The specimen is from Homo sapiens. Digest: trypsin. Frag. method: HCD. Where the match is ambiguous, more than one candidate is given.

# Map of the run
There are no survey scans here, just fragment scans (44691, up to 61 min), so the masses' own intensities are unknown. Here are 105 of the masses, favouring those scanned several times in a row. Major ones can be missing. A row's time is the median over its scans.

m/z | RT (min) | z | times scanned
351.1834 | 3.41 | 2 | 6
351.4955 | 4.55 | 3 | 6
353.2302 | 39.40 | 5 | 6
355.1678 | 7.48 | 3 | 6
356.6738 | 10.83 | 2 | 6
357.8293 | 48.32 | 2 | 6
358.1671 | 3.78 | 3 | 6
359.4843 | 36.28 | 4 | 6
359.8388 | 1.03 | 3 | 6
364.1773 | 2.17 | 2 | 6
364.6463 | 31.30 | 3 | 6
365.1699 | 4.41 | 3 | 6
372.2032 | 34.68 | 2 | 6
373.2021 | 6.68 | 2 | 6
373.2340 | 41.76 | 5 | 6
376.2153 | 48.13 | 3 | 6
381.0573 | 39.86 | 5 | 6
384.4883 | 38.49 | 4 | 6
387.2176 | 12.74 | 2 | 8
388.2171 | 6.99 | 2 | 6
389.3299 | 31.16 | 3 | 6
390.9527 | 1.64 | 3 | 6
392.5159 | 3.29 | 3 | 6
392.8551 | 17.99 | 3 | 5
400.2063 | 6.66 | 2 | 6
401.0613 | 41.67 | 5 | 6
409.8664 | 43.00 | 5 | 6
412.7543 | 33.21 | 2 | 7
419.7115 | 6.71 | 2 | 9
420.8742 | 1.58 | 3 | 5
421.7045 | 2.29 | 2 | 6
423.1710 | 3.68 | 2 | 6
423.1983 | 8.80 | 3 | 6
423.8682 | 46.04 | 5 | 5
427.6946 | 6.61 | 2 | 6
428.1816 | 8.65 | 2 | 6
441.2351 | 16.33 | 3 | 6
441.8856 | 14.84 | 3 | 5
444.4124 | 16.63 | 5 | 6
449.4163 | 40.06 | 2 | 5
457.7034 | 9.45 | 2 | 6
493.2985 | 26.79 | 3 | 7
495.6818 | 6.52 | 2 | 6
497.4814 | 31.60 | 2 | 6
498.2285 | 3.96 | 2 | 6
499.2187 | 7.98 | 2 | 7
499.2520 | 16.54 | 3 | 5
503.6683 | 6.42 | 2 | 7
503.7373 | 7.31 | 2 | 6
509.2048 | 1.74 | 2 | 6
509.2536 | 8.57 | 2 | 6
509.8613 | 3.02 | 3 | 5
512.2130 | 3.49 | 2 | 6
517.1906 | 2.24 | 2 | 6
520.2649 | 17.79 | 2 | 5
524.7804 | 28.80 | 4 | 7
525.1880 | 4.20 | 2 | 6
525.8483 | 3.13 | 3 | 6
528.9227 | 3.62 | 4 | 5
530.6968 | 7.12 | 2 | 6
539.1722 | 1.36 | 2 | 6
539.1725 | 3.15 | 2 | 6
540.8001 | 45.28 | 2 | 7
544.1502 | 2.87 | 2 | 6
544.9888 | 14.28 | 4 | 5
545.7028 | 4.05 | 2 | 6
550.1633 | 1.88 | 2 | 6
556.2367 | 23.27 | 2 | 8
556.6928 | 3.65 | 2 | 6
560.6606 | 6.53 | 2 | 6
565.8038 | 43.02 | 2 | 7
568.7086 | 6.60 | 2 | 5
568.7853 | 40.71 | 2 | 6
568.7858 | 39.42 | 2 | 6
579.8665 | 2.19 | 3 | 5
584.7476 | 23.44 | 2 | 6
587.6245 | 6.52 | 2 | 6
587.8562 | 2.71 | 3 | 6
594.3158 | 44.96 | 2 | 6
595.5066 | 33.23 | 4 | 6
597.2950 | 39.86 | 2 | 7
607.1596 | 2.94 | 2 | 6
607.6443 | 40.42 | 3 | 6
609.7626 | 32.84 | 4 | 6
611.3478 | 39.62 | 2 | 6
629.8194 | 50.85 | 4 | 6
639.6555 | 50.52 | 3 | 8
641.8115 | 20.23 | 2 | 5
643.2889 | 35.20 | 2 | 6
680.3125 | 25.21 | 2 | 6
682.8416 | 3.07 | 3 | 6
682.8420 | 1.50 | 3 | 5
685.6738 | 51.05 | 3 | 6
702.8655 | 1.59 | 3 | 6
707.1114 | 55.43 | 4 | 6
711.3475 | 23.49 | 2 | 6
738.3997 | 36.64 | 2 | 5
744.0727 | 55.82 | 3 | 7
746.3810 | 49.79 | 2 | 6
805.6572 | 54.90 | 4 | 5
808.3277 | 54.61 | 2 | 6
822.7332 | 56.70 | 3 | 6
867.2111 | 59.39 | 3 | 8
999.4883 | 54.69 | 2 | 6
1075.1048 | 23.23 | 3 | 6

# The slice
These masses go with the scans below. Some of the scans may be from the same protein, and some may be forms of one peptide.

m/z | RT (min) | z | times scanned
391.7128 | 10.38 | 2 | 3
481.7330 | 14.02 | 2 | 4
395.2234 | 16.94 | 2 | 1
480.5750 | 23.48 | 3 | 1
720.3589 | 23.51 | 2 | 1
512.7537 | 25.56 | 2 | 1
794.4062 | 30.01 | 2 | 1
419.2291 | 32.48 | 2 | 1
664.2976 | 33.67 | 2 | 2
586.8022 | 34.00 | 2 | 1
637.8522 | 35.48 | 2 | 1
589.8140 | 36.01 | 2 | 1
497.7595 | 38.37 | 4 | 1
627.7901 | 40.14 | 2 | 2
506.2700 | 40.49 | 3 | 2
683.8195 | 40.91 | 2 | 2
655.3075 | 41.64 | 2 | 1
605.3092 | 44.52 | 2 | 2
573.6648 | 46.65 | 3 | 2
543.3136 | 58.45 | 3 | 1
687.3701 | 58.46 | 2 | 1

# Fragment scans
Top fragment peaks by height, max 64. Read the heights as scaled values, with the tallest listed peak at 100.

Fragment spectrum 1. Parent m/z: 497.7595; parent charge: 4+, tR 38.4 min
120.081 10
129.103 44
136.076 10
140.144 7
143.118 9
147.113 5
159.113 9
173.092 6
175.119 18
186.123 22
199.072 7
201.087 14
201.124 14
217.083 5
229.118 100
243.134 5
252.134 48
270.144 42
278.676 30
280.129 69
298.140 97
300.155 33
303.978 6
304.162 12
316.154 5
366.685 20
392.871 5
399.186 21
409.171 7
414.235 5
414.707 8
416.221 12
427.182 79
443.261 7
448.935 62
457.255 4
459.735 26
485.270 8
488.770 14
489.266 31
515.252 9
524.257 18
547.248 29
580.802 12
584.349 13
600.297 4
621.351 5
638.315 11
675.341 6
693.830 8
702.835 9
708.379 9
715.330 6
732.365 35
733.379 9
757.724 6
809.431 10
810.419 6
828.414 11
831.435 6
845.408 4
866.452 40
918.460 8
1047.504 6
Top candidate: LGKDAVEDLESVGKGGEER
Confidence: high, 90%
Source protein: a variant or close relative of Dermcidin (DCD, P81605), a common contaminant
Assigned peaks:
120.081 10 ?
129.103 44 ?
136.076 10 ?
140.144 7 ?
143.118 9 a2
147.113 5 ?
159.113 9 ?
173.092 6 ?
175.119 18 y1
186.123 22 ?
199.072 7 ?
201.087 14 ?
201.124 14 ?
217.083 5 ?
229.118 100 ?
243.134 5 ?
252.134 48 ?
270.144 42 ?
278.676 30 ?
280.129 69 ?
298.140 97 ?
300.155 33 int. AVE
303.978 6 ?
304.162 12 y2
316.154 5 ?
366.685 20 y7^2+
392.871 5 ?
399.186 21 ?
409.171 7 ?
414.235 5 b4
414.707 8 b8^2+
416.221 12 y8^2+
427.182 79 ?
443.261 7 ?
448.935 62 ?
457.255 4 ?
459.735 26 y9^2+
485.270 8 b5
488.770 14 ?
489.266 31 ?
515.252 9 y10-18^2+
524.257 18 y10^2+
547.248 29 y5
580.802 12 y11^2+
584.349 13 b6
600.297 4 ?
621.351 5 ?
638.315 11 y12^2+
675.341 6 y6
693.830 8 y13-18^2+
702.835 9 y13^2+
708.379 9 ?
715.330 6 y7-17
732.365 35 y7
733.379 9 ?
757.724 6 ?
809.431 10 ?
810.419 6 ?
828.414 11 b8
831.435 6 y8
845.408 4 y16^2+
866.452 40 ?
918.460 8 y9
1047.504 6 y10

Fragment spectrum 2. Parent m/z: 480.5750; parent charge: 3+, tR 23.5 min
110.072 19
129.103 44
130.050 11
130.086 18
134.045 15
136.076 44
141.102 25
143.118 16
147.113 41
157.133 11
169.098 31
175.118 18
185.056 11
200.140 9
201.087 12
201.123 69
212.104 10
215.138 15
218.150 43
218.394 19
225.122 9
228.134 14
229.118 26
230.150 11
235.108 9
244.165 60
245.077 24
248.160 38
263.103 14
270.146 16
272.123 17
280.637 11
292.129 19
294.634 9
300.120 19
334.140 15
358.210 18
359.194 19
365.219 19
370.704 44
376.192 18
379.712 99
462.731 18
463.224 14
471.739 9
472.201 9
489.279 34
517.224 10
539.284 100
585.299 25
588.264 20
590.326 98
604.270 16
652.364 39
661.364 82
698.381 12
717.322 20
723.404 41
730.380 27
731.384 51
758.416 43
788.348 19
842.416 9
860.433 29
Top candidate: (cam)-SKDEAEALYQTK
Confidence: very low, 20%
Not ruled out: SK(cam)DEAEALYQTK - very low, 20%; SKDE(cam)AEALYQTK - very low, 20%; SKD(cam)EAEALYQTK - very low, 15%
Source protein: Keratin, type II cytoskeletal 1b (KRT77, Q7Z794) (or a close relative), a common contaminant, if the peptide is right
Assigned peaks for the first candidate:
110.072 19 ?
129.103 44 y1-18
130.050 11 ?
130.086 18 y1-17
134.045 15 ?
136.076 44 immonium Y
141.102 25 ?
143.118 16 ?
147.113 41 y1
157.133 11 ?
169.098 31 ?
175.118 18 ?
185.056 11 ?
200.140 9 ?
201.087 12 ?
201.123 69 ?
212.104 10 ?
215.138 15 ?
218.150 43 ?
218.394 19 ?
225.122 9 ?
228.134 14 ?
229.118 26 ?
230.150 11 y2-18
235.108 9 ?
244.165 60 ?
245.077 24 ?
248.160 38 y2
263.103 14 ?
270.146 16 y4^2+
272.123 17 int. AEA
280.637 11 ?
292.129 19 ?
294.634 9 b5^2+
300.120 19 ?
334.140 15 ?
358.210 18 y3-18
359.194 19 y3-17
365.219 19 ?
370.704 44 ?
376.192 18 ?
379.712 99 ?
462.731 18 ?
463.224 14 ?
471.739 9 ?
472.201 9 ?
489.279 34 ?
517.224 10 b4
539.284 100 y4
585.299 25 ?
588.264 20 b5
590.326 98 ?
604.270 16 ?
652.364 39 y5
661.364 82 ?
698.381 12 ?
717.322 20 ?
723.404 41 y6
730.380 27 ?
731.384 51 ?
758.416 43 ?
788.348 19 b7
842.416 9 ?
860.433 29 ?

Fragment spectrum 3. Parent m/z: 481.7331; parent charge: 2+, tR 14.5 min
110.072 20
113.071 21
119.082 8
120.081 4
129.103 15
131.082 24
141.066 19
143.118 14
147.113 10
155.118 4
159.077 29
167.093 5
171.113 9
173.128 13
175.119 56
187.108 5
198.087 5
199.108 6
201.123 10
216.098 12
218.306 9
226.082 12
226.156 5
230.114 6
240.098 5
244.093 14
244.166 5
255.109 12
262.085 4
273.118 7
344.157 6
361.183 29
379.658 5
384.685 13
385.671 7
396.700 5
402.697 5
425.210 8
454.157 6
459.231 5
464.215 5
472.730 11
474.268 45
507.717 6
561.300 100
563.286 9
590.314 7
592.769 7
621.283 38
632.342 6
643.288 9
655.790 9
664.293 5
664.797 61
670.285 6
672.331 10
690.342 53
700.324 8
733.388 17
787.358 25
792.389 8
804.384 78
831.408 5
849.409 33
Top candidate: GTNESLE(cam)R
Confidence: high, 90%
Source protein: Vimentin (VIM, P08670) (or a close relative)
Assigned peaks:
110.072 20 ?
113.071 21 ?
119.082 8 ?
120.081 4 ?
129.103 15 ?
131.082 24 a2
141.066 19 b2-18
143.118 14 ?
147.113 10 ?
155.118 4 ?
159.077 29 b2
167.093 5 ?
171.113 9 ?
173.128 13 int. SL-28
175.119 56 y1
187.108 5 ?
198.087 5 int. TN-18
199.108 6 ?
201.123 10 int. SL
216.098 12 int. TN
218.306 9 ?
226.082 12 int. NE-18
226.156 5 ?
230.114 6 ?
240.098 5 ?
244.093 14 int. NE
244.166 5 ?
255.109 12 b3-18
262.085 4 ?
273.118 7 b3
344.157 6 y2-17
361.183 29 y2
379.658 5 ?
384.685 13 ?
385.671 7 ?
396.700 5 ?
402.697 5 y6^2+
425.210 8 ?
454.157 6 ?
459.231 5 ?
464.215 5 ?
472.730 11 prec-18^2+
474.268 45 y3
507.717 6 ?
561.300 100 y4
563.286 9 ?
590.314 7 ?
592.769 7 ?
621.283 38 ?
632.342 6 ?
643.288 9 ?
655.790 9 ?
664.293 5 ?
664.797 61 ?
670.285 6 ?
672.331 10 y5-18
690.342 53 y5
700.324 8 ?
733.388 17 ?
787.358 25 y6-17
792.389 8 ?
804.384 78 y6
831.408 5 ?
849.409 33 ?

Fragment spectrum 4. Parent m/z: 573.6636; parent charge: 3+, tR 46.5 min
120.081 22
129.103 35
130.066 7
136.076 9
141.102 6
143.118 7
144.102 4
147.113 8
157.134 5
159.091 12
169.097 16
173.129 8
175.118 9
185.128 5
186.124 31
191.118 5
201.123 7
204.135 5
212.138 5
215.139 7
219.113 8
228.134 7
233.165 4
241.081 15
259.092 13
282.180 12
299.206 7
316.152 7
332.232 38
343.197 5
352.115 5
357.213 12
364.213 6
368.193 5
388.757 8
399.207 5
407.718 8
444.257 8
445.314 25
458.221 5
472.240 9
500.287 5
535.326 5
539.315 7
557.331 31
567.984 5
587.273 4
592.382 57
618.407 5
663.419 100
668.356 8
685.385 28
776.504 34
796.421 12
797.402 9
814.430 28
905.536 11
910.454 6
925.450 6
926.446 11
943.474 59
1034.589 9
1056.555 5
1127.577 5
Top candidate: KVESLQEEIAFLK(cam)K
Confidence: low, 45%
Not ruled out: KVESLQEEIAFLKK(cam) - very low, 30%
Source protein: Vimentin (VIM, P08670), if the peptide is right
Assigned peaks for the first candidate:
120.081 22 immonium F
129.103 35 y1-18
130.066 7 ?
136.076 9 ?
141.102 6 ?
143.118 7 ?
144.102 4 ?
147.113 8 y1
157.134 5 int. IA-28
159.091 12 ?
169.097 16 ?
173.129 8 int. SL-28
175.118 9 ?
185.128 5 int. IA
186.124 31 ?
191.118 5 int. AF-28
201.123 7 int. SL
204.135 5 ?
212.138 5 ?
215.139 7 ?
219.113 8 int. AF
228.134 7 ?
233.165 4 ?
241.081 15 int. EE-18
259.092 13 int. EE
282.180 12 ?
299.206 7 int. LK(cam)
316.152 7 int. VES
332.232 38 y2
343.197 5 b6^2+
352.115 5 ?
357.213 12 b3
364.213 6 ?
368.193 5 ?
388.757 8 y6^2+
399.207 5 b7-17^2+
407.718 8 b7^2+
444.257 8 ?
445.314 25 y3
458.221 5 ?
472.240 9 b8^2+
500.287 5 ?
535.326 5 ?
539.315 7 b5-18
557.331 31 b5
567.984 5 prec-17^3+
587.273 4 ?
592.382 57 y4
618.407 5 ?
663.419 100 y5
668.356 8 b6-17
685.385 28 b6
776.504 34 y6
796.421 12 b7-18
797.402 9 b7-17
814.430 28 b7
905.536 11 y7
910.454 6 ?
925.450 6 ?
926.446 11 b8-17
943.474 59 b8
1034.589 9 y8
1056.555 5 b9
1127.577 5 ?

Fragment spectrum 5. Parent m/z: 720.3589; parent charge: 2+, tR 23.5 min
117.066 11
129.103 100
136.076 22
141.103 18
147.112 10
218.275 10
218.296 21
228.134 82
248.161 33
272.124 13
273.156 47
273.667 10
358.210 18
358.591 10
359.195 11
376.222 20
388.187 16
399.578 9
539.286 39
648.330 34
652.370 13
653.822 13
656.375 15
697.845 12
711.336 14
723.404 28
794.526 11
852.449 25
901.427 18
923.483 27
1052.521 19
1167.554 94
Top candidate: (cam)-SKDEAEALYQTK
Confidence: moderate, 75%
Not ruled out: SK(cam)DEAEALYQTK - very low, 10%
Source protein: Keratin, type II cytoskeletal 1b (KRT77, Q7Z794) (or a close relative), a common contaminant
Assigned peaks for the first candidate:
117.066 11 a1
129.103 100 y1-18
136.076 22 immonium Y
141.103 18 ?
147.112 10 y1
218.275 10 ?
218.296 21 ?
228.134 82 ?
248.161 33 y2
272.124 13 int. AEA
273.156 47 b2
273.667 10 ?
358.210 18 y3-18
358.591 10 ?
359.195 11 y3-17
376.222 20 y3
388.187 16 b3
399.578 9 ?
539.286 39 y4
648.330 34 y11^2+
652.370 13 y5
653.822 13 ?
656.375 15 ?
697.845 12 ?
711.336 14 ?
723.404 28 y6
794.526 11 ?
852.449 25 y7
901.427 18 b8
923.483 27 y8
1052.521 19 y9
1167.554 94 y10

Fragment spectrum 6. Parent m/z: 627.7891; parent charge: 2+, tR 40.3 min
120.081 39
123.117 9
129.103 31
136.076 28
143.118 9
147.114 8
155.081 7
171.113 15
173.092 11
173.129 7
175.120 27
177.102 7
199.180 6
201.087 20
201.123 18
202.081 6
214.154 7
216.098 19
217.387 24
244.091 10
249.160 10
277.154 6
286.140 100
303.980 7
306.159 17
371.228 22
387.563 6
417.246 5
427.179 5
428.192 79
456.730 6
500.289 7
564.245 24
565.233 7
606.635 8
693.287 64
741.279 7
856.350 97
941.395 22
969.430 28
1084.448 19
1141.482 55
Top candidate: LGDLYEEEMR
Confidence: very high, 99%
Source protein: Vimentin (VIM, P08670)
Assigned peaks:
120.081 39 ?
123.117 9 ?
129.103 31 ?
136.076 28 immonium Y
143.118 9 a2
147.114 8 ?
155.081 7 ?
171.113 15 b2
173.092 11 ?
173.129 7 ?
175.120 27 y1
177.102 7 ?
199.180 6 ?
201.087 20 ?
201.123 18 ?
202.081 6 ?
214.154 7 ?
216.098 19 ?
217.387 24 ?
244.091 10 ?
249.160 10 int. LY-28
277.154 6 int. LY
286.140 100 b3
303.980 7 ?
306.159 17 y2
371.228 22 ?
387.563 6 ?
417.246 5 ?
427.179 5 ?
428.192 79 ?
456.730 6 ?
500.289 7 ?
564.245 24 y4
565.233 7 ?
606.635 8 ?
693.287 64 y5
741.279 7 ?
856.350 97 y6
941.395 22 ?
969.430 28 y7
1084.448 19 ?
1141.482 55 y9

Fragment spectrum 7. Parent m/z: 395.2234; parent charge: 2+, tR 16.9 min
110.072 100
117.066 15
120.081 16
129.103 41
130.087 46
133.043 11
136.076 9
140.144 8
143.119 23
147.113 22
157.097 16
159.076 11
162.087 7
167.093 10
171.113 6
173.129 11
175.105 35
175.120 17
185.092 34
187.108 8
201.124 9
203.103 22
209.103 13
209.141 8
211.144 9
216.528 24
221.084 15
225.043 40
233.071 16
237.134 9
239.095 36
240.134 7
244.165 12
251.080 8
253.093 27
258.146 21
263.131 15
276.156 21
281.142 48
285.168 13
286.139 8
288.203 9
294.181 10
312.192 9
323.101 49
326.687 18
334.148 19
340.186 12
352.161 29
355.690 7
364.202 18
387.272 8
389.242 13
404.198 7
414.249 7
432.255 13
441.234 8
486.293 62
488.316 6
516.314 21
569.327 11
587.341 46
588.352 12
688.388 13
Top candidate: TTTPLEK
Confidence: very high, 99%
Source protein: Histidine ammonia-lyase (HAL, P42357)
Assigned peaks:
110.072 100 ?
117.066 15 ?
120.081 16 ?
129.103 41 y1-18
130.087 46 y1-17
133.043 11 ?
136.076 9 ?
140.144 8 ?
143.119 23 ?
147.113 22 y1
157.097 16 ?
159.076 11 ?
162.087 7 ?
167.093 10 ?
171.113 6 ?
173.129 11 ?
175.105 35 ?
175.120 17 ?
185.092 34 b2-18
187.108 8 ?
201.124 9 ?
203.103 22 b2
209.103 13 ?
209.141 8 ?
211.144 9 ?
216.528 24 ?
221.084 15 ?
225.043 40 ?
233.071 16 ?
237.134 9 ?
239.095 36 ?
240.134 7 ?
244.165 12 ?
251.080 8 ?
253.093 27 ?
258.146 21 y2-18
263.131 15 ?
276.156 21 y2
281.142 48 ?
285.168 13 y5-18^2+
286.139 8 b3-18
288.203 9 ?
294.181 10 int. TPL-18
312.192 9 int. TPL
323.101 49 ?
326.687 18 ?
334.148 19 ?
340.186 12 int. PLE
352.161 29 ?
355.690 7 ?
364.202 18 ?
387.272 8 ?
389.242 13 y3
404.198 7 ?
414.249 7 ?
432.255 13 ?
441.234 8 int. TPLE
486.293 62 y4
488.316 6 ?
516.314 21 ?
569.327 11 y5-18
587.341 46 y5
588.352 12 ?
688.388 13 y6

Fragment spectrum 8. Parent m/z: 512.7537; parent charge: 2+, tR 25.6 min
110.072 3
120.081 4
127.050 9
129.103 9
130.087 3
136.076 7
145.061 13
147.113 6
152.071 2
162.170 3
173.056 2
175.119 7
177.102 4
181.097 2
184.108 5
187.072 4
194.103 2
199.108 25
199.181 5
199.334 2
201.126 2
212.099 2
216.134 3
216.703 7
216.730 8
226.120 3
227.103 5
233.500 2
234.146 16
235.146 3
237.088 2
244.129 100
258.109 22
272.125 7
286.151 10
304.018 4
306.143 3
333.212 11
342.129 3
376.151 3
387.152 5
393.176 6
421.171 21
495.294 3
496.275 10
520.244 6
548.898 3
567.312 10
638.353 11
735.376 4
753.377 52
Top candidate: (cam)-DVDAAYVSK
Confidence: low, 50%
Not ruled out: D(cam)VDAAYVSK - very low, 35%
Source protein: Keratin, type II cytoskeletal 1b (KRT77, Q7Z794) (or a close relative), a common contaminant
Assigned peaks for the first candidate:
110.072 3 ?
120.081 4 ?
127.050 9 ?
129.103 9 y1-18
130.087 3 y1-17
136.076 7 immonium Y
145.061 13 a1
147.113 6 y1
152.071 2 ?
162.170 3 ?
173.056 2 b1
175.119 7 ?
177.102 4 ?
181.097 2 ?
184.108 5 ?
187.072 4 int. DA
194.103 2 ?
199.108 25 ?
199.181 5 ?
199.334 2 ?
201.126 2 ?
212.099 2 ?
216.134 3 y2-18
216.703 7 ?
216.730 8 ?
226.120 3 ?
227.103 5 ?
233.500 2 ?
234.146 16 y2
235.146 3 ?
237.088 2 ?
244.129 100 a2
258.109 22 int. DAA
272.125 7 b2
286.151 10 ?
304.018 4 ?
306.143 3 int. AAY
333.212 11 y3
342.129 3 ?
376.151 3 ?
387.152 5 b3
393.176 6 ?
421.171 21 int. DAAY
495.294 3 ?
496.275 10 y4
520.244 6 ?
548.898 3 ?
567.312 10 y5
638.353 11 y6
735.376 4 y7-18
753.377 52 y7

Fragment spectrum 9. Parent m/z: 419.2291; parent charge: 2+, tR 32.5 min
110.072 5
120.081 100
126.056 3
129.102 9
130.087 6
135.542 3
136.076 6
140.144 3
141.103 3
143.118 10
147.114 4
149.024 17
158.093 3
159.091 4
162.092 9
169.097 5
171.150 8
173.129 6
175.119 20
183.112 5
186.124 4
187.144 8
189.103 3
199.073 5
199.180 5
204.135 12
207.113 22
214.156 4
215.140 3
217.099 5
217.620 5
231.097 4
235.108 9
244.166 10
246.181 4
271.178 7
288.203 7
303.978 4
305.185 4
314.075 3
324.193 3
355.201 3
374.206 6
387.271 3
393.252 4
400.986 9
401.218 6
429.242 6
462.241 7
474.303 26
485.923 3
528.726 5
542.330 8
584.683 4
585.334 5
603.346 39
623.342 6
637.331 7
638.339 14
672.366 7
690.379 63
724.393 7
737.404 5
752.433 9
Top candidate: FSESVLR
Confidence: very high, 99%
Source protein: Chromobox protein homolog 6 (CBX6, O95503)
Assigned peaks:
110.072 5 ?
120.081 100 immonium F
126.056 3 ?
129.102 9 ?
130.087 6 ?
135.542 3 ?
136.076 6 ?
140.144 3 ?
141.103 3 ?
143.118 10 ?
147.114 4 ?
149.024 17 ?
158.093 3 y1-17
159.091 4 ?
162.092 9 ?
169.097 5 ?
171.150 8 ?
173.129 6 ?
175.119 20 y1
183.112 5 ?
186.124 4 ?
187.144 8 ?
189.103 3 ?
199.073 5 ?
199.180 5 ?
204.135 12 ?
207.113 22 a2
214.156 4 ?
215.140 3 ?
217.099 5 b2-18
217.620 5 ?
231.097 4 ?
235.108 9 b2
244.166 10 ?
246.181 4 ?
271.178 7 y2-17
288.203 7 y2
303.978 4 ?
305.185 4 ?
314.075 3 ?
324.193 3 ?
355.201 3 ?
374.206 6 ?
387.271 3 y3
393.252 4 ?
400.986 9 ?
401.218 6 ?
429.242 6 ?
462.241 7 ?
474.303 26 y4
485.923 3 ?
528.726 5 ?
542.330 8 ?
584.683 4 ?
585.334 5 y5-18
603.346 39 y5
623.342 6 ?
637.331 7 ?
638.339 14 ?
672.366 7 y6-18
690.379 63 y6
724.393 7 ?
737.404 5 ?
752.433 9 ?

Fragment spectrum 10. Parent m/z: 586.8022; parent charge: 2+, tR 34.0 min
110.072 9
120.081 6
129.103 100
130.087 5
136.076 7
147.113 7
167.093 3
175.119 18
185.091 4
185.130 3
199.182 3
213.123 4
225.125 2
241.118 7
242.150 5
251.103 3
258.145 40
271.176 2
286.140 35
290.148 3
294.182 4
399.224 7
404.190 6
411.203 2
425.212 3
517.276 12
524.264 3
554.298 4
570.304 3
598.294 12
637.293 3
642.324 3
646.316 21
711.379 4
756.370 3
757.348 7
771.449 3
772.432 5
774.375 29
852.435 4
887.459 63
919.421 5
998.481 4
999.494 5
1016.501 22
Top candidate: (cam)-VELQELNDR
Confidence: high, 85%
Source protein: Vimentin (VIM, P08670) (or a close relative)
Assigned peaks:
110.072 9 ?
120.081 6 ?
129.103 100 a1
130.087 5 ?
136.076 7 ?
147.113 7 ?
167.093 3 ?
175.119 18 y1
185.091 4 ?
185.130 3 ?
199.182 3 ?
213.123 4 ?
225.125 2 ?
241.118 7 ?
242.150 5 int. LQ
251.103 3 ?
258.145 40 a2
271.176 2 ?
286.140 35 b2
290.148 3 y2
294.182 4 ?
399.224 7 b3
404.190 6 y3
411.203 2 ?
425.212 3 ?
517.276 12 y4
524.264 3 ?
554.298 4 ?
570.304 3 ?
598.294 12 ?
637.293 3 ?
642.324 3 ?
646.316 21 y5
711.379 4 ?
756.370 3 y6-18
757.348 7 y6-17
771.449 3 ?
772.432 5 ?
774.375 29 y6
852.435 4 ?
887.459 63 y7
919.421 5 ?
998.481 4 b8
999.494 5 ?
1016.501 22 y8

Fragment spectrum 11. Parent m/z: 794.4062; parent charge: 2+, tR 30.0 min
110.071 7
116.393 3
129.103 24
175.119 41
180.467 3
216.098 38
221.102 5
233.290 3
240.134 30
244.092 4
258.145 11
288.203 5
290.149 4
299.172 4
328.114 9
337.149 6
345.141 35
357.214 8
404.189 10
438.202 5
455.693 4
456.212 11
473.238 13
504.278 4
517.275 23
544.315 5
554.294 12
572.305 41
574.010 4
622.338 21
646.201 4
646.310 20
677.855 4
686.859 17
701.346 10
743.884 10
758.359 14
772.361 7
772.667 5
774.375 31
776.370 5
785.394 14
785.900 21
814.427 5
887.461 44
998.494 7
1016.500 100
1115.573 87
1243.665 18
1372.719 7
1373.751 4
Relative to scan 10, this peptide measures about 415.21 Da heavier. Shared peaks include that scan's y1, y2, y3, y4, y5, y6, y7 and y8. Shifted by that mass: scan 10's b2 to 701.346 (b6 here), b3 to 814.427 (b7 here).
Top candidate: TNEKVELQELNDR
Confidence: very high, 99%
Source protein: Vimentin (VIM, P08670) (or a close relative)
Assigned peaks:
110.071 7 ?
116.393 3 ?
129.103 24 ?
175.119 41 y1
180.467 3 ?
216.098 38 b2
221.102 5 ?
233.290 3 ?
240.134 30 int. EK-18
244.092 4 int. NE
258.145 11 int. EK
288.203 5 ?
290.149 4 y2
299.172 4 ?
328.114 9 b3-17
337.149 6 ?
345.141 35 b3
357.214 8 int. EKV
404.189 10 y3
438.202 5 ?
455.693 4 ?
456.212 11 b4-17
473.238 13 b4
504.278 4 ?
517.275 23 y4
544.315 5 ?
554.294 12 b5-18
572.305 41 b5
574.010 4 ?
622.338 21 y10^2+
646.201 4 ?
646.310 20 y5
677.855 4 y11-18^2+
686.859 17 y11^2+
701.346 10 b6
743.884 10 y12^2+
758.359 14 ?
772.361 7 ?
772.667 5 ?
774.375 31 y6
776.370 5 ?
785.394 14 prec-18^2+
785.900 21 prec-18^2+ M+1
814.427 5 b7
887.461 44 y7
998.494 7 y8-18
1016.500 100 y8
1115.573 87 y9
1243.665 18 y10
1372.719 7 y11
1373.751 4 ?

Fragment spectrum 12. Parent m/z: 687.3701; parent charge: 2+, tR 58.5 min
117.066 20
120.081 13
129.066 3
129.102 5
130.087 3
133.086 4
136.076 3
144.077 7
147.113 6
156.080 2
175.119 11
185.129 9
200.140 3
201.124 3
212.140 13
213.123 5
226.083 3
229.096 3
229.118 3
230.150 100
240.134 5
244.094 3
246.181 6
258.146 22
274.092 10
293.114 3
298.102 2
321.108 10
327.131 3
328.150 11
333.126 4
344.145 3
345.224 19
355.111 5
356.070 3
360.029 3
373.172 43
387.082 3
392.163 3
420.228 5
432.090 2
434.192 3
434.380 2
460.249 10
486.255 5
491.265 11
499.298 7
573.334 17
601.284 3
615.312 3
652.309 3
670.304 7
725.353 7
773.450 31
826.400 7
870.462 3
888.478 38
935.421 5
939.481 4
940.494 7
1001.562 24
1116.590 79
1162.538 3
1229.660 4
Top candidate: (cam)-SLDLDSIIDAVR
Confidence: high, 85%
Source protein: Keratin, type II cytoskeletal 1b (KRT77, Q7Z794) (or a close relative), a common contaminant
Assigned peaks:
117.066 20 a1
120.081 13 ?
129.066 3 ?
129.102 5 ?
130.087 3 ?
133.086 4 ?
136.076 3 ?
144.077 7 ?
147.113 6 ?
156.080 2 ?
175.119 11 y1
185.129 9 ?
200.140 3 ?
201.124 3 int. SI
212.140 13 ?
213.123 5 ?
226.083 3 ?
229.096 3 ?
229.118 3 int. LD
230.150 100 a2
240.134 5 b2-18
244.094 3 ?
246.181 6 ?
258.146 22 b2
274.092 10 ?
293.114 3 ?
298.102 2 ?
321.108 10 ?
327.131 3 ?
328.150 11 ?
333.126 4 ?
344.145 3 int. DLD
345.224 19 y3
355.111 5 ?
356.070 3 ?
360.029 3 ?
373.172 43 b3
387.082 3 ?
392.163 3 ?
420.228 5 ?
432.090 2 ?
434.192 3 ?
434.380 2 ?
460.249 10 y4
486.255 5 b4
491.265 11 ?
499.298 7 ?
573.334 17 y5
601.284 3 b5
615.312 3 ?
652.309 3 ?
670.304 7 b6-18
725.353 7 ?
773.450 31 y7
826.400 7 ?
870.462 3 y8-18
888.478 38 y8
935.421 5 ?
939.481 4 ?
940.494 7 ?
1001.562 24 y9
1116.590 79 y10
1162.538 3 ?
1229.660 4 y11

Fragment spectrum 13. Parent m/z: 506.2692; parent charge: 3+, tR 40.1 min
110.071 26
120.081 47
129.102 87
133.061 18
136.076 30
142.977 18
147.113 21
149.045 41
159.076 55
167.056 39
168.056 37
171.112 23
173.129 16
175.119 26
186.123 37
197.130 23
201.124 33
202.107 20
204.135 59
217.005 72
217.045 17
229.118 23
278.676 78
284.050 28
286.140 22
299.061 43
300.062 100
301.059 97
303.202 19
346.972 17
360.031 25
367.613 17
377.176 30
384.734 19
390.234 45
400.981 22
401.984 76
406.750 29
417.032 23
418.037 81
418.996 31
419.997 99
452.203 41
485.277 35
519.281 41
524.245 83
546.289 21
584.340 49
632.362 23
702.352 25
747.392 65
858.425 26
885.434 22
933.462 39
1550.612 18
Top candidate: LGKDAVE(cam)DLESVGK
Confidence: moderate, 70%
Source protein: Dermcidin (DCD, P81605), a common contaminant, if the peptide is right
Assigned peaks:
110.071 26 ?
120.081 47 ?
129.102 87 y1-18
133.061 18 ?
136.076 30 ?
142.977 18 ?
147.113 21 y1
149.045 41 ?
159.076 55 ?
167.056 39 ?
168.056 37 ?
171.112 23 b2
173.129 16 ?
175.119 26 ?
186.123 37 y2-18
197.130 23 ?
201.124 33 ?
202.107 20 ?
204.135 59 y2
217.005 72 ?
217.045 17 ?
229.118 23 ?
278.676 78 ?
284.050 28 ?
286.140 22 int. DAV
299.061 43 ?
300.062 100 ?
301.059 97 ?
303.202 19 y3
346.972 17 ?
360.031 25 ?
367.613 17 ?
377.176 30 ?
384.734 19 ?
390.234 45 y4
400.981 22 ?
401.984 76 ?
406.750 29 ?
417.032 23 ?
418.037 81 ?
418.996 31 ?
419.997 99 ?
452.203 41 ?
485.277 35 b5
519.281 41 y5
524.245 83 ?
546.289 21 ?
584.340 49 b6
632.362 23 y6
702.352 25 y13^2+
747.392 65 y7
858.425 26 ?
885.434 22 b8
933.462 39 y8
1550.612 18 ?

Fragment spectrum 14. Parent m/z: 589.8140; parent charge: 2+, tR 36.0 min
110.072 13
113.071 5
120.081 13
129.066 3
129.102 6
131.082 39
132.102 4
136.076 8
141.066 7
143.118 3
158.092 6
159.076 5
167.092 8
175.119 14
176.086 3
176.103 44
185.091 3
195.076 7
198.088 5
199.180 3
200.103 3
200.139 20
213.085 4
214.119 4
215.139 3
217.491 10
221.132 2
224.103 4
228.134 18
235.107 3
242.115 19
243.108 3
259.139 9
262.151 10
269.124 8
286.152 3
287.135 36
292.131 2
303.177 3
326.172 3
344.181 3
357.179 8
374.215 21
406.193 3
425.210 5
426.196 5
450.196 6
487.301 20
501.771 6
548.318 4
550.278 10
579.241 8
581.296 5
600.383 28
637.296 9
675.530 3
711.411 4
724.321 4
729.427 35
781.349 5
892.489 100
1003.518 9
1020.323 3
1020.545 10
Top candidate: (cam)-TQYELIAQR
Confidence: high, 90%
Source protein: Keratin, type II cytoskeletal 1b (KRT77, Q7Z794) (or a close relative), a common contaminant
Assigned peaks:
110.072 13 ?
113.071 5 ?
120.081 13 ?
129.066 3 ?
129.102 6 ?
131.082 39 a1
132.102 4 ?
136.076 8 immonium Y
141.066 7 ?
143.118 3 ?
158.092 6 y1-17
159.076 5 b1
167.092 8 ?
175.119 14 y1
176.086 3 ?
176.103 44 ?
185.091 3 ?
195.076 7 ?
198.088 5 ?
199.180 3 ?
200.103 3 int. AQ
200.139 20 ?
213.085 4 ?
214.119 4 ?
215.139 3 ?
217.491 10 ?
221.132 2 ?
224.103 4 ?
228.134 18 ?
235.107 3 ?
242.115 19 ?
243.108 3 ?
259.139 9 a2
262.151 10 ?
269.124 8 b2-18
286.152 3 y2-17
287.135 36 b2
292.131 2 int. QY
303.177 3 y2
326.172 3 ?
344.181 3 ?
357.179 8 ?
374.215 21 y3
406.193 3 ?
425.210 5 ?
426.196 5 ?
450.196 6 b3
487.301 20 y4
501.771 6 y8-18^2+
548.318 4 ?
550.278 10 ?
579.241 8 b4
581.296 5 prec-17^2+
600.383 28 y5
637.296 9 ?
675.530 3 ?
711.411 4 y6-18
724.321 4 ?
729.427 35 y6
781.349 5 ?
892.489 100 y7
1003.518 9 y8-17
1020.323 3 ?
1020.545 10 y8

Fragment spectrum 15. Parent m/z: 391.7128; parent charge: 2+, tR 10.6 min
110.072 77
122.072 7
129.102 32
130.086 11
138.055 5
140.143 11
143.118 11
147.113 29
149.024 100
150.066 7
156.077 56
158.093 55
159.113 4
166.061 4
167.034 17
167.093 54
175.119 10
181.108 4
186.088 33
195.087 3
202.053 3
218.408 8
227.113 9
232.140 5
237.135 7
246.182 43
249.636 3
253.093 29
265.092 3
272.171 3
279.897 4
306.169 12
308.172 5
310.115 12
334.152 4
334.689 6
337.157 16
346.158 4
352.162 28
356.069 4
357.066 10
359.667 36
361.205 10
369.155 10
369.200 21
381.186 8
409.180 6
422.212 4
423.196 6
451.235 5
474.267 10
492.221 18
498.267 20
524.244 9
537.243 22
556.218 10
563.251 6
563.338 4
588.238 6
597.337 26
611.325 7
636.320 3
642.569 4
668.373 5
Top candidate: (cam)-GAVHDVK
Confidence: moderate, 75%
Source protein: Dermcidin (DCD, P81605), a common contaminant, if the peptide is right
Assigned peaks:
110.072 77 immonium H
122.072 7 ?
129.102 32 y1-18
130.086 11 y1-17
138.055 5 ?
140.143 11 ?
143.118 11 ?
147.113 29 y1
149.024 100 ?
150.066 7 ?
156.077 56 ?
158.093 55 a2
159.113 4 ?
166.061 4 ?
167.034 17 ?
167.093 54 ?
175.119 10 ?
181.108 4 ?
186.088 33 b2
195.087 3 ?
202.053 3 ?
218.408 8 ?
227.113 9 ?
232.140 5 ?
237.135 7 ?
246.182 43 y2
249.636 3 y4^2+
253.093 29 ?
265.092 3 ?
272.171 3 ?
279.897 4 ?
306.169 12 ?
308.172 5 int. AVH
310.115 12 ?
334.152 4 ?
334.689 6 y6^2+
337.157 16 ?
346.158 4 ?
352.162 28 int. VHD
356.069 4 ?
357.066 10 ?
359.667 36 ?
361.205 10 y3
369.155 10 ?
369.200 21 ?
381.186 8 ?
409.180 6 ?
422.212 4 b4
423.196 6 int. AVHD
451.235 5 ?
474.267 10 ?
492.221 18 ?
498.267 20 y4
524.244 9 ?
537.243 22 b5
556.218 10 ?
563.251 6 ?
563.338 4 ?
588.238 6 ?
597.337 26 y5
611.325 7 ?
636.320 3 ?
642.569 4 ?
668.373 5 y6

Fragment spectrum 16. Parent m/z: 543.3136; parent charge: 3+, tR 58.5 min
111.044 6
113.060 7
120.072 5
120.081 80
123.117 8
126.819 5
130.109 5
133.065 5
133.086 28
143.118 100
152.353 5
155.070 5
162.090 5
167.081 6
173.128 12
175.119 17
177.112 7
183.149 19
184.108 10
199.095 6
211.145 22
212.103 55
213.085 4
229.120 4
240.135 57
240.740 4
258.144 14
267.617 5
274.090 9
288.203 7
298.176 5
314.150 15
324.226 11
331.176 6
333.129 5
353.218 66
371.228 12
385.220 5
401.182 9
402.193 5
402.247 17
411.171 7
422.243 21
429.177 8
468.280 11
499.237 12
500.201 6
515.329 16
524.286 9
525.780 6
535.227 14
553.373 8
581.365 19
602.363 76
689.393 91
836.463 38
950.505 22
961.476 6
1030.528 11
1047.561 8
Top candidate: (cam)-ISLPLPNFSSLNLR
Confidence: moderate, 75%
Source protein: Vimentin (VIM, P08670), if the peptide is right
Assigned peaks:
111.044 6 ?
113.060 7 ?
120.072 5 ?
120.081 80 immonium F
123.117 8 ?
126.819 5 ?
130.109 5 ?
133.065 5 ?
133.086 28 ?
143.118 100 a1
152.353 5 ?
155.070 5 ?
162.090 5 ?
167.081 6 ?
173.128 12 ?
175.119 17 y1
177.112 7 ?
183.149 19 int. LP-28
184.108 10 int. PN-28
199.095 6 ?
211.145 22 int. LP
212.103 55 int. PN
213.085 4 ?
229.120 4 ?
240.135 57 b2-18
240.740 4 ?
258.144 14 b2
267.617 5 ?
274.090 9 ?
288.203 7 y2
298.176 5 int. SLP
314.150 15 ?
324.226 11 int. LPL
331.176 6 ?
333.129 5 ?
353.218 66 b3-18
371.228 12 b3
385.220 5 y3-17
401.182 9 ?
402.193 5 ?
402.247 17 y3
411.171 7 ?
422.243 21 ?
429.177 8 ?
468.280 11 b4
499.237 12 ?
500.201 6 ?
515.329 16 y4
524.286 9 y9^2+
525.780 6 ?
535.227 14 ?
553.373 8 a5
581.365 19 b5
602.363 76 y5
689.393 91 y6
836.463 38 y7
950.505 22 y8
961.476 6 ?
1030.528 11 y9-17
1047.561 8 y9

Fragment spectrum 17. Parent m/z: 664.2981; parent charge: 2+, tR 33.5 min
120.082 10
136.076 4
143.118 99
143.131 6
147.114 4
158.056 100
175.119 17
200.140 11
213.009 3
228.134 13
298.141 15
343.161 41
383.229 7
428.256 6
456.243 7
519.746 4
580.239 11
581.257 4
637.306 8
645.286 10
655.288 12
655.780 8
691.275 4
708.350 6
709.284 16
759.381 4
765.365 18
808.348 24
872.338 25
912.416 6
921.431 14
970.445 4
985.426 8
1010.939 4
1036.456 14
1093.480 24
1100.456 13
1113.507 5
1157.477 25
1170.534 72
Top candidate: (cam)-LGDLYEEEM(ox)R
Confidence: high, 85%
Source protein: Vimentin (VIM, P08670)
Assigned peaks:
120.082 10 ?
136.076 4 immonium Y
143.118 99 a1
143.131 6 ?
147.114 4 ?
158.056 100 ?
175.119 17 y1
200.140 11 a2
213.009 3 ?
228.134 13 b2
298.141 15 ?
343.161 41 b3
383.229 7 ?
428.256 6 ?
456.243 7 b4
519.746 4 ?
580.239 11 y4
581.257 4 ?
637.306 8 ?
645.286 10 y5-64
655.288 12 prec-18^2+
655.780 8 prec-17^2+
691.275 4 y5-18
708.350 6 ?
709.284 16 y5
759.381 4 ?
765.365 18 ?
808.348 24 y6-64
872.338 25 y6
912.416 6 ?
921.431 14 y7-64
970.445 4 ?
985.426 8 y7
1010.939 4 ?
1036.456 14 y8-64
1093.480 24 y9-64
1100.456 13 y8
1113.507 5 ?
1157.477 25 y9
1170.534 72 ?

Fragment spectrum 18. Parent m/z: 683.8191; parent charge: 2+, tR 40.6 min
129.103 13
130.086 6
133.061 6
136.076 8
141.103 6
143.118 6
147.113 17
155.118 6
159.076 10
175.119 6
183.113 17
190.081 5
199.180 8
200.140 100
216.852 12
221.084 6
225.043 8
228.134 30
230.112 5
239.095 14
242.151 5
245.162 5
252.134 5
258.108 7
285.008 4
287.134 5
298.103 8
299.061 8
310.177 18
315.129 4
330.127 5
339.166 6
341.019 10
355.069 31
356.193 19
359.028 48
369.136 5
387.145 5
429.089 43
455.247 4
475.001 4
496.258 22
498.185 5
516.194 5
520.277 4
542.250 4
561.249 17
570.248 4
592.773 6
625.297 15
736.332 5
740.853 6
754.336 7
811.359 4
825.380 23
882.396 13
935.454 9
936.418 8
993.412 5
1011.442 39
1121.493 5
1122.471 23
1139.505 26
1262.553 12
Top candidate: NLQE(cam)AEEWYK
Confidence: moderate, 70%
Source protein: Vimentin (VIM, P08670) (or a close relative), if the peptide is right
Assigned peaks:
129.103 13 y1-18
130.086 6 y1-17
133.061 6 ?
136.076 8 immonium Y
141.103 6 ?
143.118 6 ?
147.113 17 y1
155.118 6 ?
159.076 10 ?
175.119 6 ?
183.113 17 ?
190.081 5 ?
199.180 8 ?
200.140 100 a2
216.852 12 ?
221.084 6 ?
225.043 8 ?
228.134 30 b2
230.112 5 int. E(cam)A-28
239.095 14 ?
242.151 5 int. LQ
245.162 5 ?
252.134 5 ?
258.108 7 int. E(cam)A
285.008 4 ?
287.134 5 int. QE(cam)-28
298.103 8 ?
299.061 8 ?
310.177 18 y2
315.129 4 int. QE(cam)
330.127 5 int. AEE
339.166 6 b3-17
341.019 10 ?
355.069 31 ?
356.193 19 b3
359.028 48 ?
369.136 5 ?
387.145 5 ?
429.089 43 ?
455.247 4 ?
475.001 4 ?
496.258 22 y3
498.185 5 ?
516.194 5 int. E(cam)AEE
520.277 4 ?
542.250 4 b4
561.249 17 y8-18^2+
570.248 4 y8^2+
592.773 6 ?
625.297 15 y4
736.332 5 y5-18
740.853 6 ?
754.336 7 y5
811.359 4 ?
825.380 23 y6
882.396 13 ?
935.454 9 ?
936.418 8 ?
993.412 5 ?
1011.442 39 y7
1121.493 5 y8-18
1122.471 23 y8-17
1139.505 26 y8
1262.553 12 ?

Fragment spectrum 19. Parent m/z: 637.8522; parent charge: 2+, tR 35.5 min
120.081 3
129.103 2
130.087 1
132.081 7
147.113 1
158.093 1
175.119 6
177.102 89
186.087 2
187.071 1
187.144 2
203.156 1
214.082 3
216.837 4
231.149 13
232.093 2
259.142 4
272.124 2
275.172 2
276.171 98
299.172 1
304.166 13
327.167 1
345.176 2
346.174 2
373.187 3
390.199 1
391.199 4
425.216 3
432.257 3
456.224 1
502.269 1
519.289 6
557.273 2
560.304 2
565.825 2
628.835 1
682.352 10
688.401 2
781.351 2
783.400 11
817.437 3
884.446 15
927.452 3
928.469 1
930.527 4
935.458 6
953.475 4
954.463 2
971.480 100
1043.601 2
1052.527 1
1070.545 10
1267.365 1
Top candidate: (cam)-SSLLEKGLDGAK
Confidence: low, 40%
Source protein: Dermcidin (DCD, P81605), a common contaminant, if the peptide is right
Assigned peaks:
120.081 3 ?
129.103 2 y1-18
130.087 1 y1-17
132.081 7 ?
147.113 1 y1
158.093 1 ?
175.119 6 ?
177.102 89 ?
186.087 2 ?
187.071 1 ?
187.144 2 ?
203.156 1 ?
214.082 3 b2-18
216.837 4 ?
231.149 13 ?
232.093 2 b2
259.142 4 ?
272.124 2 ?
275.172 2 y3
276.171 98 ?
299.172 1 ?
304.166 13 ?
327.167 1 b3-18
345.176 2 b3
346.174 2 ?
373.187 3 ?
390.199 1 y4
391.199 4 ?
425.216 3 ?
432.257 3 ?
456.224 1 ?
502.269 1 ?
519.289 6 ?
557.273 2 ?
560.304 2 y6
565.825 2 y11^2+
628.835 1 ?
682.352 10 ?
688.401 2 y7
781.351 2 ?
783.400 11 ?
817.437 3 y8
884.446 15 ?
927.452 3 ?
928.469 1 ?
930.527 4 y9
935.458 6 ?
953.475 4 ?
954.463 2 ?
971.480 100 ?
1043.601 2 y10
1052.527 1 ?
1070.545 10 ?
1267.365 1 ?

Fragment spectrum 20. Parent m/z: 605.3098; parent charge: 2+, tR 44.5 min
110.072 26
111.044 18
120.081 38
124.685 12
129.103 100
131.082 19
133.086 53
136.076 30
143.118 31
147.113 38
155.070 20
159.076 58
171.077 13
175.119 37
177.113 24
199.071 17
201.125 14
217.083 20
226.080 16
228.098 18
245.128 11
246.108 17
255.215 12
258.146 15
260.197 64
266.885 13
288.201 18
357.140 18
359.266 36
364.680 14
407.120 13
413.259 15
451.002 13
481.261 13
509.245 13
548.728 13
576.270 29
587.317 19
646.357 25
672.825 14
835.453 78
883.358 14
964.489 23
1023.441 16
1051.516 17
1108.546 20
Top candidate: TGSEN(deam)DFVVLK
Confidence: high, 90%
Source protein: Keratin, type II cytoskeletal 1b (KRT77, Q7Z794) (or a close relative), a common contaminant
Assigned peaks:
110.072 26 ?
111.044 18 ?
120.081 38 immonium F
124.685 12 ?
129.103 100 y1-18
131.082 19 a2
133.086 53 ?
136.076 30 ?
143.118 31 ?
147.113 38 y1
155.070 20 ?
159.076 58 b2
171.077 13 ?
175.119 37 ?
177.113 24 ?
199.071 17 ?
201.125 14 ?
217.083 20 ?
226.080 16 ?
228.098 18 b3-18
245.128 11 ?
246.108 17 b3
255.215 12 ?
258.146 15 ?
260.197 64 y2
266.885 13 ?
288.201 18 ?
357.140 18 b4-18
359.266 36 y3
364.680 14 ?
407.120 13 ?
413.259 15 ?
451.002 13 ?
481.261 13 ?
509.245 13 ?
548.728 13 ?
576.270 29 ?
587.317 19 ?
646.357 25 ?
672.825 14 ?
835.453 78 y7
883.358 14 ?
964.489 23 y8
1023.441 16 ?
1051.516 17 y9
1108.546 20 y10

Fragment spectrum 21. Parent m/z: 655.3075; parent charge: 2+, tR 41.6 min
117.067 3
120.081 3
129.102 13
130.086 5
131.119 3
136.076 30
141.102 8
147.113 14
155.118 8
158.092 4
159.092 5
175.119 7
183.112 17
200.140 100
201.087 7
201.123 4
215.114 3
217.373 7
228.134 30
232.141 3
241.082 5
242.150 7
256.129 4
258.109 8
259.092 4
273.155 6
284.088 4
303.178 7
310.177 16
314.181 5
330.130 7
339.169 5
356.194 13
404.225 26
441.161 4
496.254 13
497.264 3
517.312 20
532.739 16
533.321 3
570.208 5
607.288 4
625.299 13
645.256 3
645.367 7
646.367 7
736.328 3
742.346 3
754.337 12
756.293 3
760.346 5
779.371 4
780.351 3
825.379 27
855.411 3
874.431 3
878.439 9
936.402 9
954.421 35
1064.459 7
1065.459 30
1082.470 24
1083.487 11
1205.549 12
Top candidate: NLQEAEEWYK
Confidence: very high, 99%
Source protein: Vimentin (VIM, P08670) (or a close relative)
Assigned peaks:
117.067 3 ?
120.081 3 ?
129.102 13 y1-18
130.086 5 y1-17
131.119 3 ?
136.076 30 immonium Y
141.102 8 ?
147.113 14 y1
155.118 8 ?
158.092 4 ?
159.092 5 immonium W
175.119 7 ?
183.112 17 ?
200.140 100 a2
201.087 7 int. EA
201.123 4 ?
215.114 3 ?
217.373 7 ?
228.134 30 b2
232.141 3 ?
241.082 5 int. EE-18
242.150 7 int. LQ
256.129 4 ?
258.109 8 int. QE
259.092 4 int. EE
273.155 6 ?
284.088 4 ?
303.178 7 ?
310.177 16 y2
314.181 5 ?
330.130 7 int. EAE
339.169 5 b3-17
356.194 13 b3
404.225 26 ?
441.161 4 ?
496.254 13 y3
497.264 3 ?
517.312 20 ?
532.739 16 y8-18^2+
533.321 3 ?
570.208 5 ?
607.288 4 y4-18
625.299 13 y4
645.256 3 ?
645.367 7 ?
646.367 7 ?
736.328 3 y5-18
742.346 3 ?
754.337 12 y5
756.293 3 ?
760.346 5 ?
779.371 4 ?
780.351 3 ?
825.379 27 y6
855.411 3 ?
874.431 3 ?
878.439 9 ?
936.402 9 y7-18
954.421 35 y7
1064.459 7 y8-18
1065.459 30 y8-17
1082.470 24 y8
1083.487 11 ?
1205.549 12 ?

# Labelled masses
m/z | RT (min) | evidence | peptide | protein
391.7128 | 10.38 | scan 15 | (cam)-GAVHDVK (uncertain) | DCD, a contaminant, if the peptide is right
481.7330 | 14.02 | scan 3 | GTNESLE(cam)R | VIM (or a close relative)
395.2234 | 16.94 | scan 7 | TTTPLEK | HAL
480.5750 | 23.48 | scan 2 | (cam)-SKDEAEALYQTK (only a guess) | KRT77 (or a close relative), a contaminant, if the peptide is right
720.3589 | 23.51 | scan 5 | (cam)-SKDEAEALYQTK (site uncertain) | KRT77 (or a close relative), a contaminant
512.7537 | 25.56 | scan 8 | (cam)-DVDAAYVSK (site uncertain) | KRT77 (or a close relative), a contaminant
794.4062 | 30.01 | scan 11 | TNEKVELQELNDR | VIM (or a close relative)
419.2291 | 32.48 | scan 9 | FSESVLR | CBX6
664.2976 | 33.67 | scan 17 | (cam)-LGDLYEEEM(ox)R | VIM
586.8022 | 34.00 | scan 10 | (cam)-VELQELNDR | VIM (or a close relative)
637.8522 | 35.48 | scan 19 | (cam)-SSLLEKGLDGAK (only a guess) | DCD, a contaminant, if the peptide is right
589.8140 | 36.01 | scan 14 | (cam)-TQYELIAQR | KRT77 (or a close relative), a contaminant
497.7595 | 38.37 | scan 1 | LGKDAVEDLESVGKGGEER | a variant or close relative of DCD, a contaminant
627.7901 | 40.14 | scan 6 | LGDLYEEEMR | VIM
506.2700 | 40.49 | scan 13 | LGKDAVE(cam)DLESVGK (uncertain) | DCD, a contaminant, if the peptide is right
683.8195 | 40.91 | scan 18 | NLQE(cam)AEEWYK (uncertain) | VIM (or a close relative), if the peptide is right
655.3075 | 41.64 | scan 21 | NLQEAEEWYK | VIM (or a close relative)
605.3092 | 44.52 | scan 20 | TGSEN(deam)DFVVLK | KRT77 (or a close relative), a contaminant
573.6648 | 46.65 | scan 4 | KVESLQEEIAFLK(cam)K (only a guess) | VIM, if the peptide is right
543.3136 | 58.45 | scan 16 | (cam)-ISLPLPNFSSLNLR (uncertain) | VIM, if the peptide is right
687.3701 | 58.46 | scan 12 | (cam)-SLDLDSIIDAVR | KRT77 (or a close relative), a contaminant

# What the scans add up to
- Scans 3, 6, 10, 11, 17 and 21: 5 peptides of Vimentin (VIM, P08670). These scans cover residues 101-113, 146-155, 283-292 and 335-342 of its 466 residues. 4 of the peptides could also come from a close relative. Scans 4, 16 and 18 may belong here too.
- Scans 5, 8, 12, 14 and 20: 5 peptides of Keratin, type II cytoskeletal 1b (KRT77, Q7Z794), a common contaminant. These scans cover residues 262-272, 274-282 and 328-360 of its 578 residues. Scan 2 may belong here too.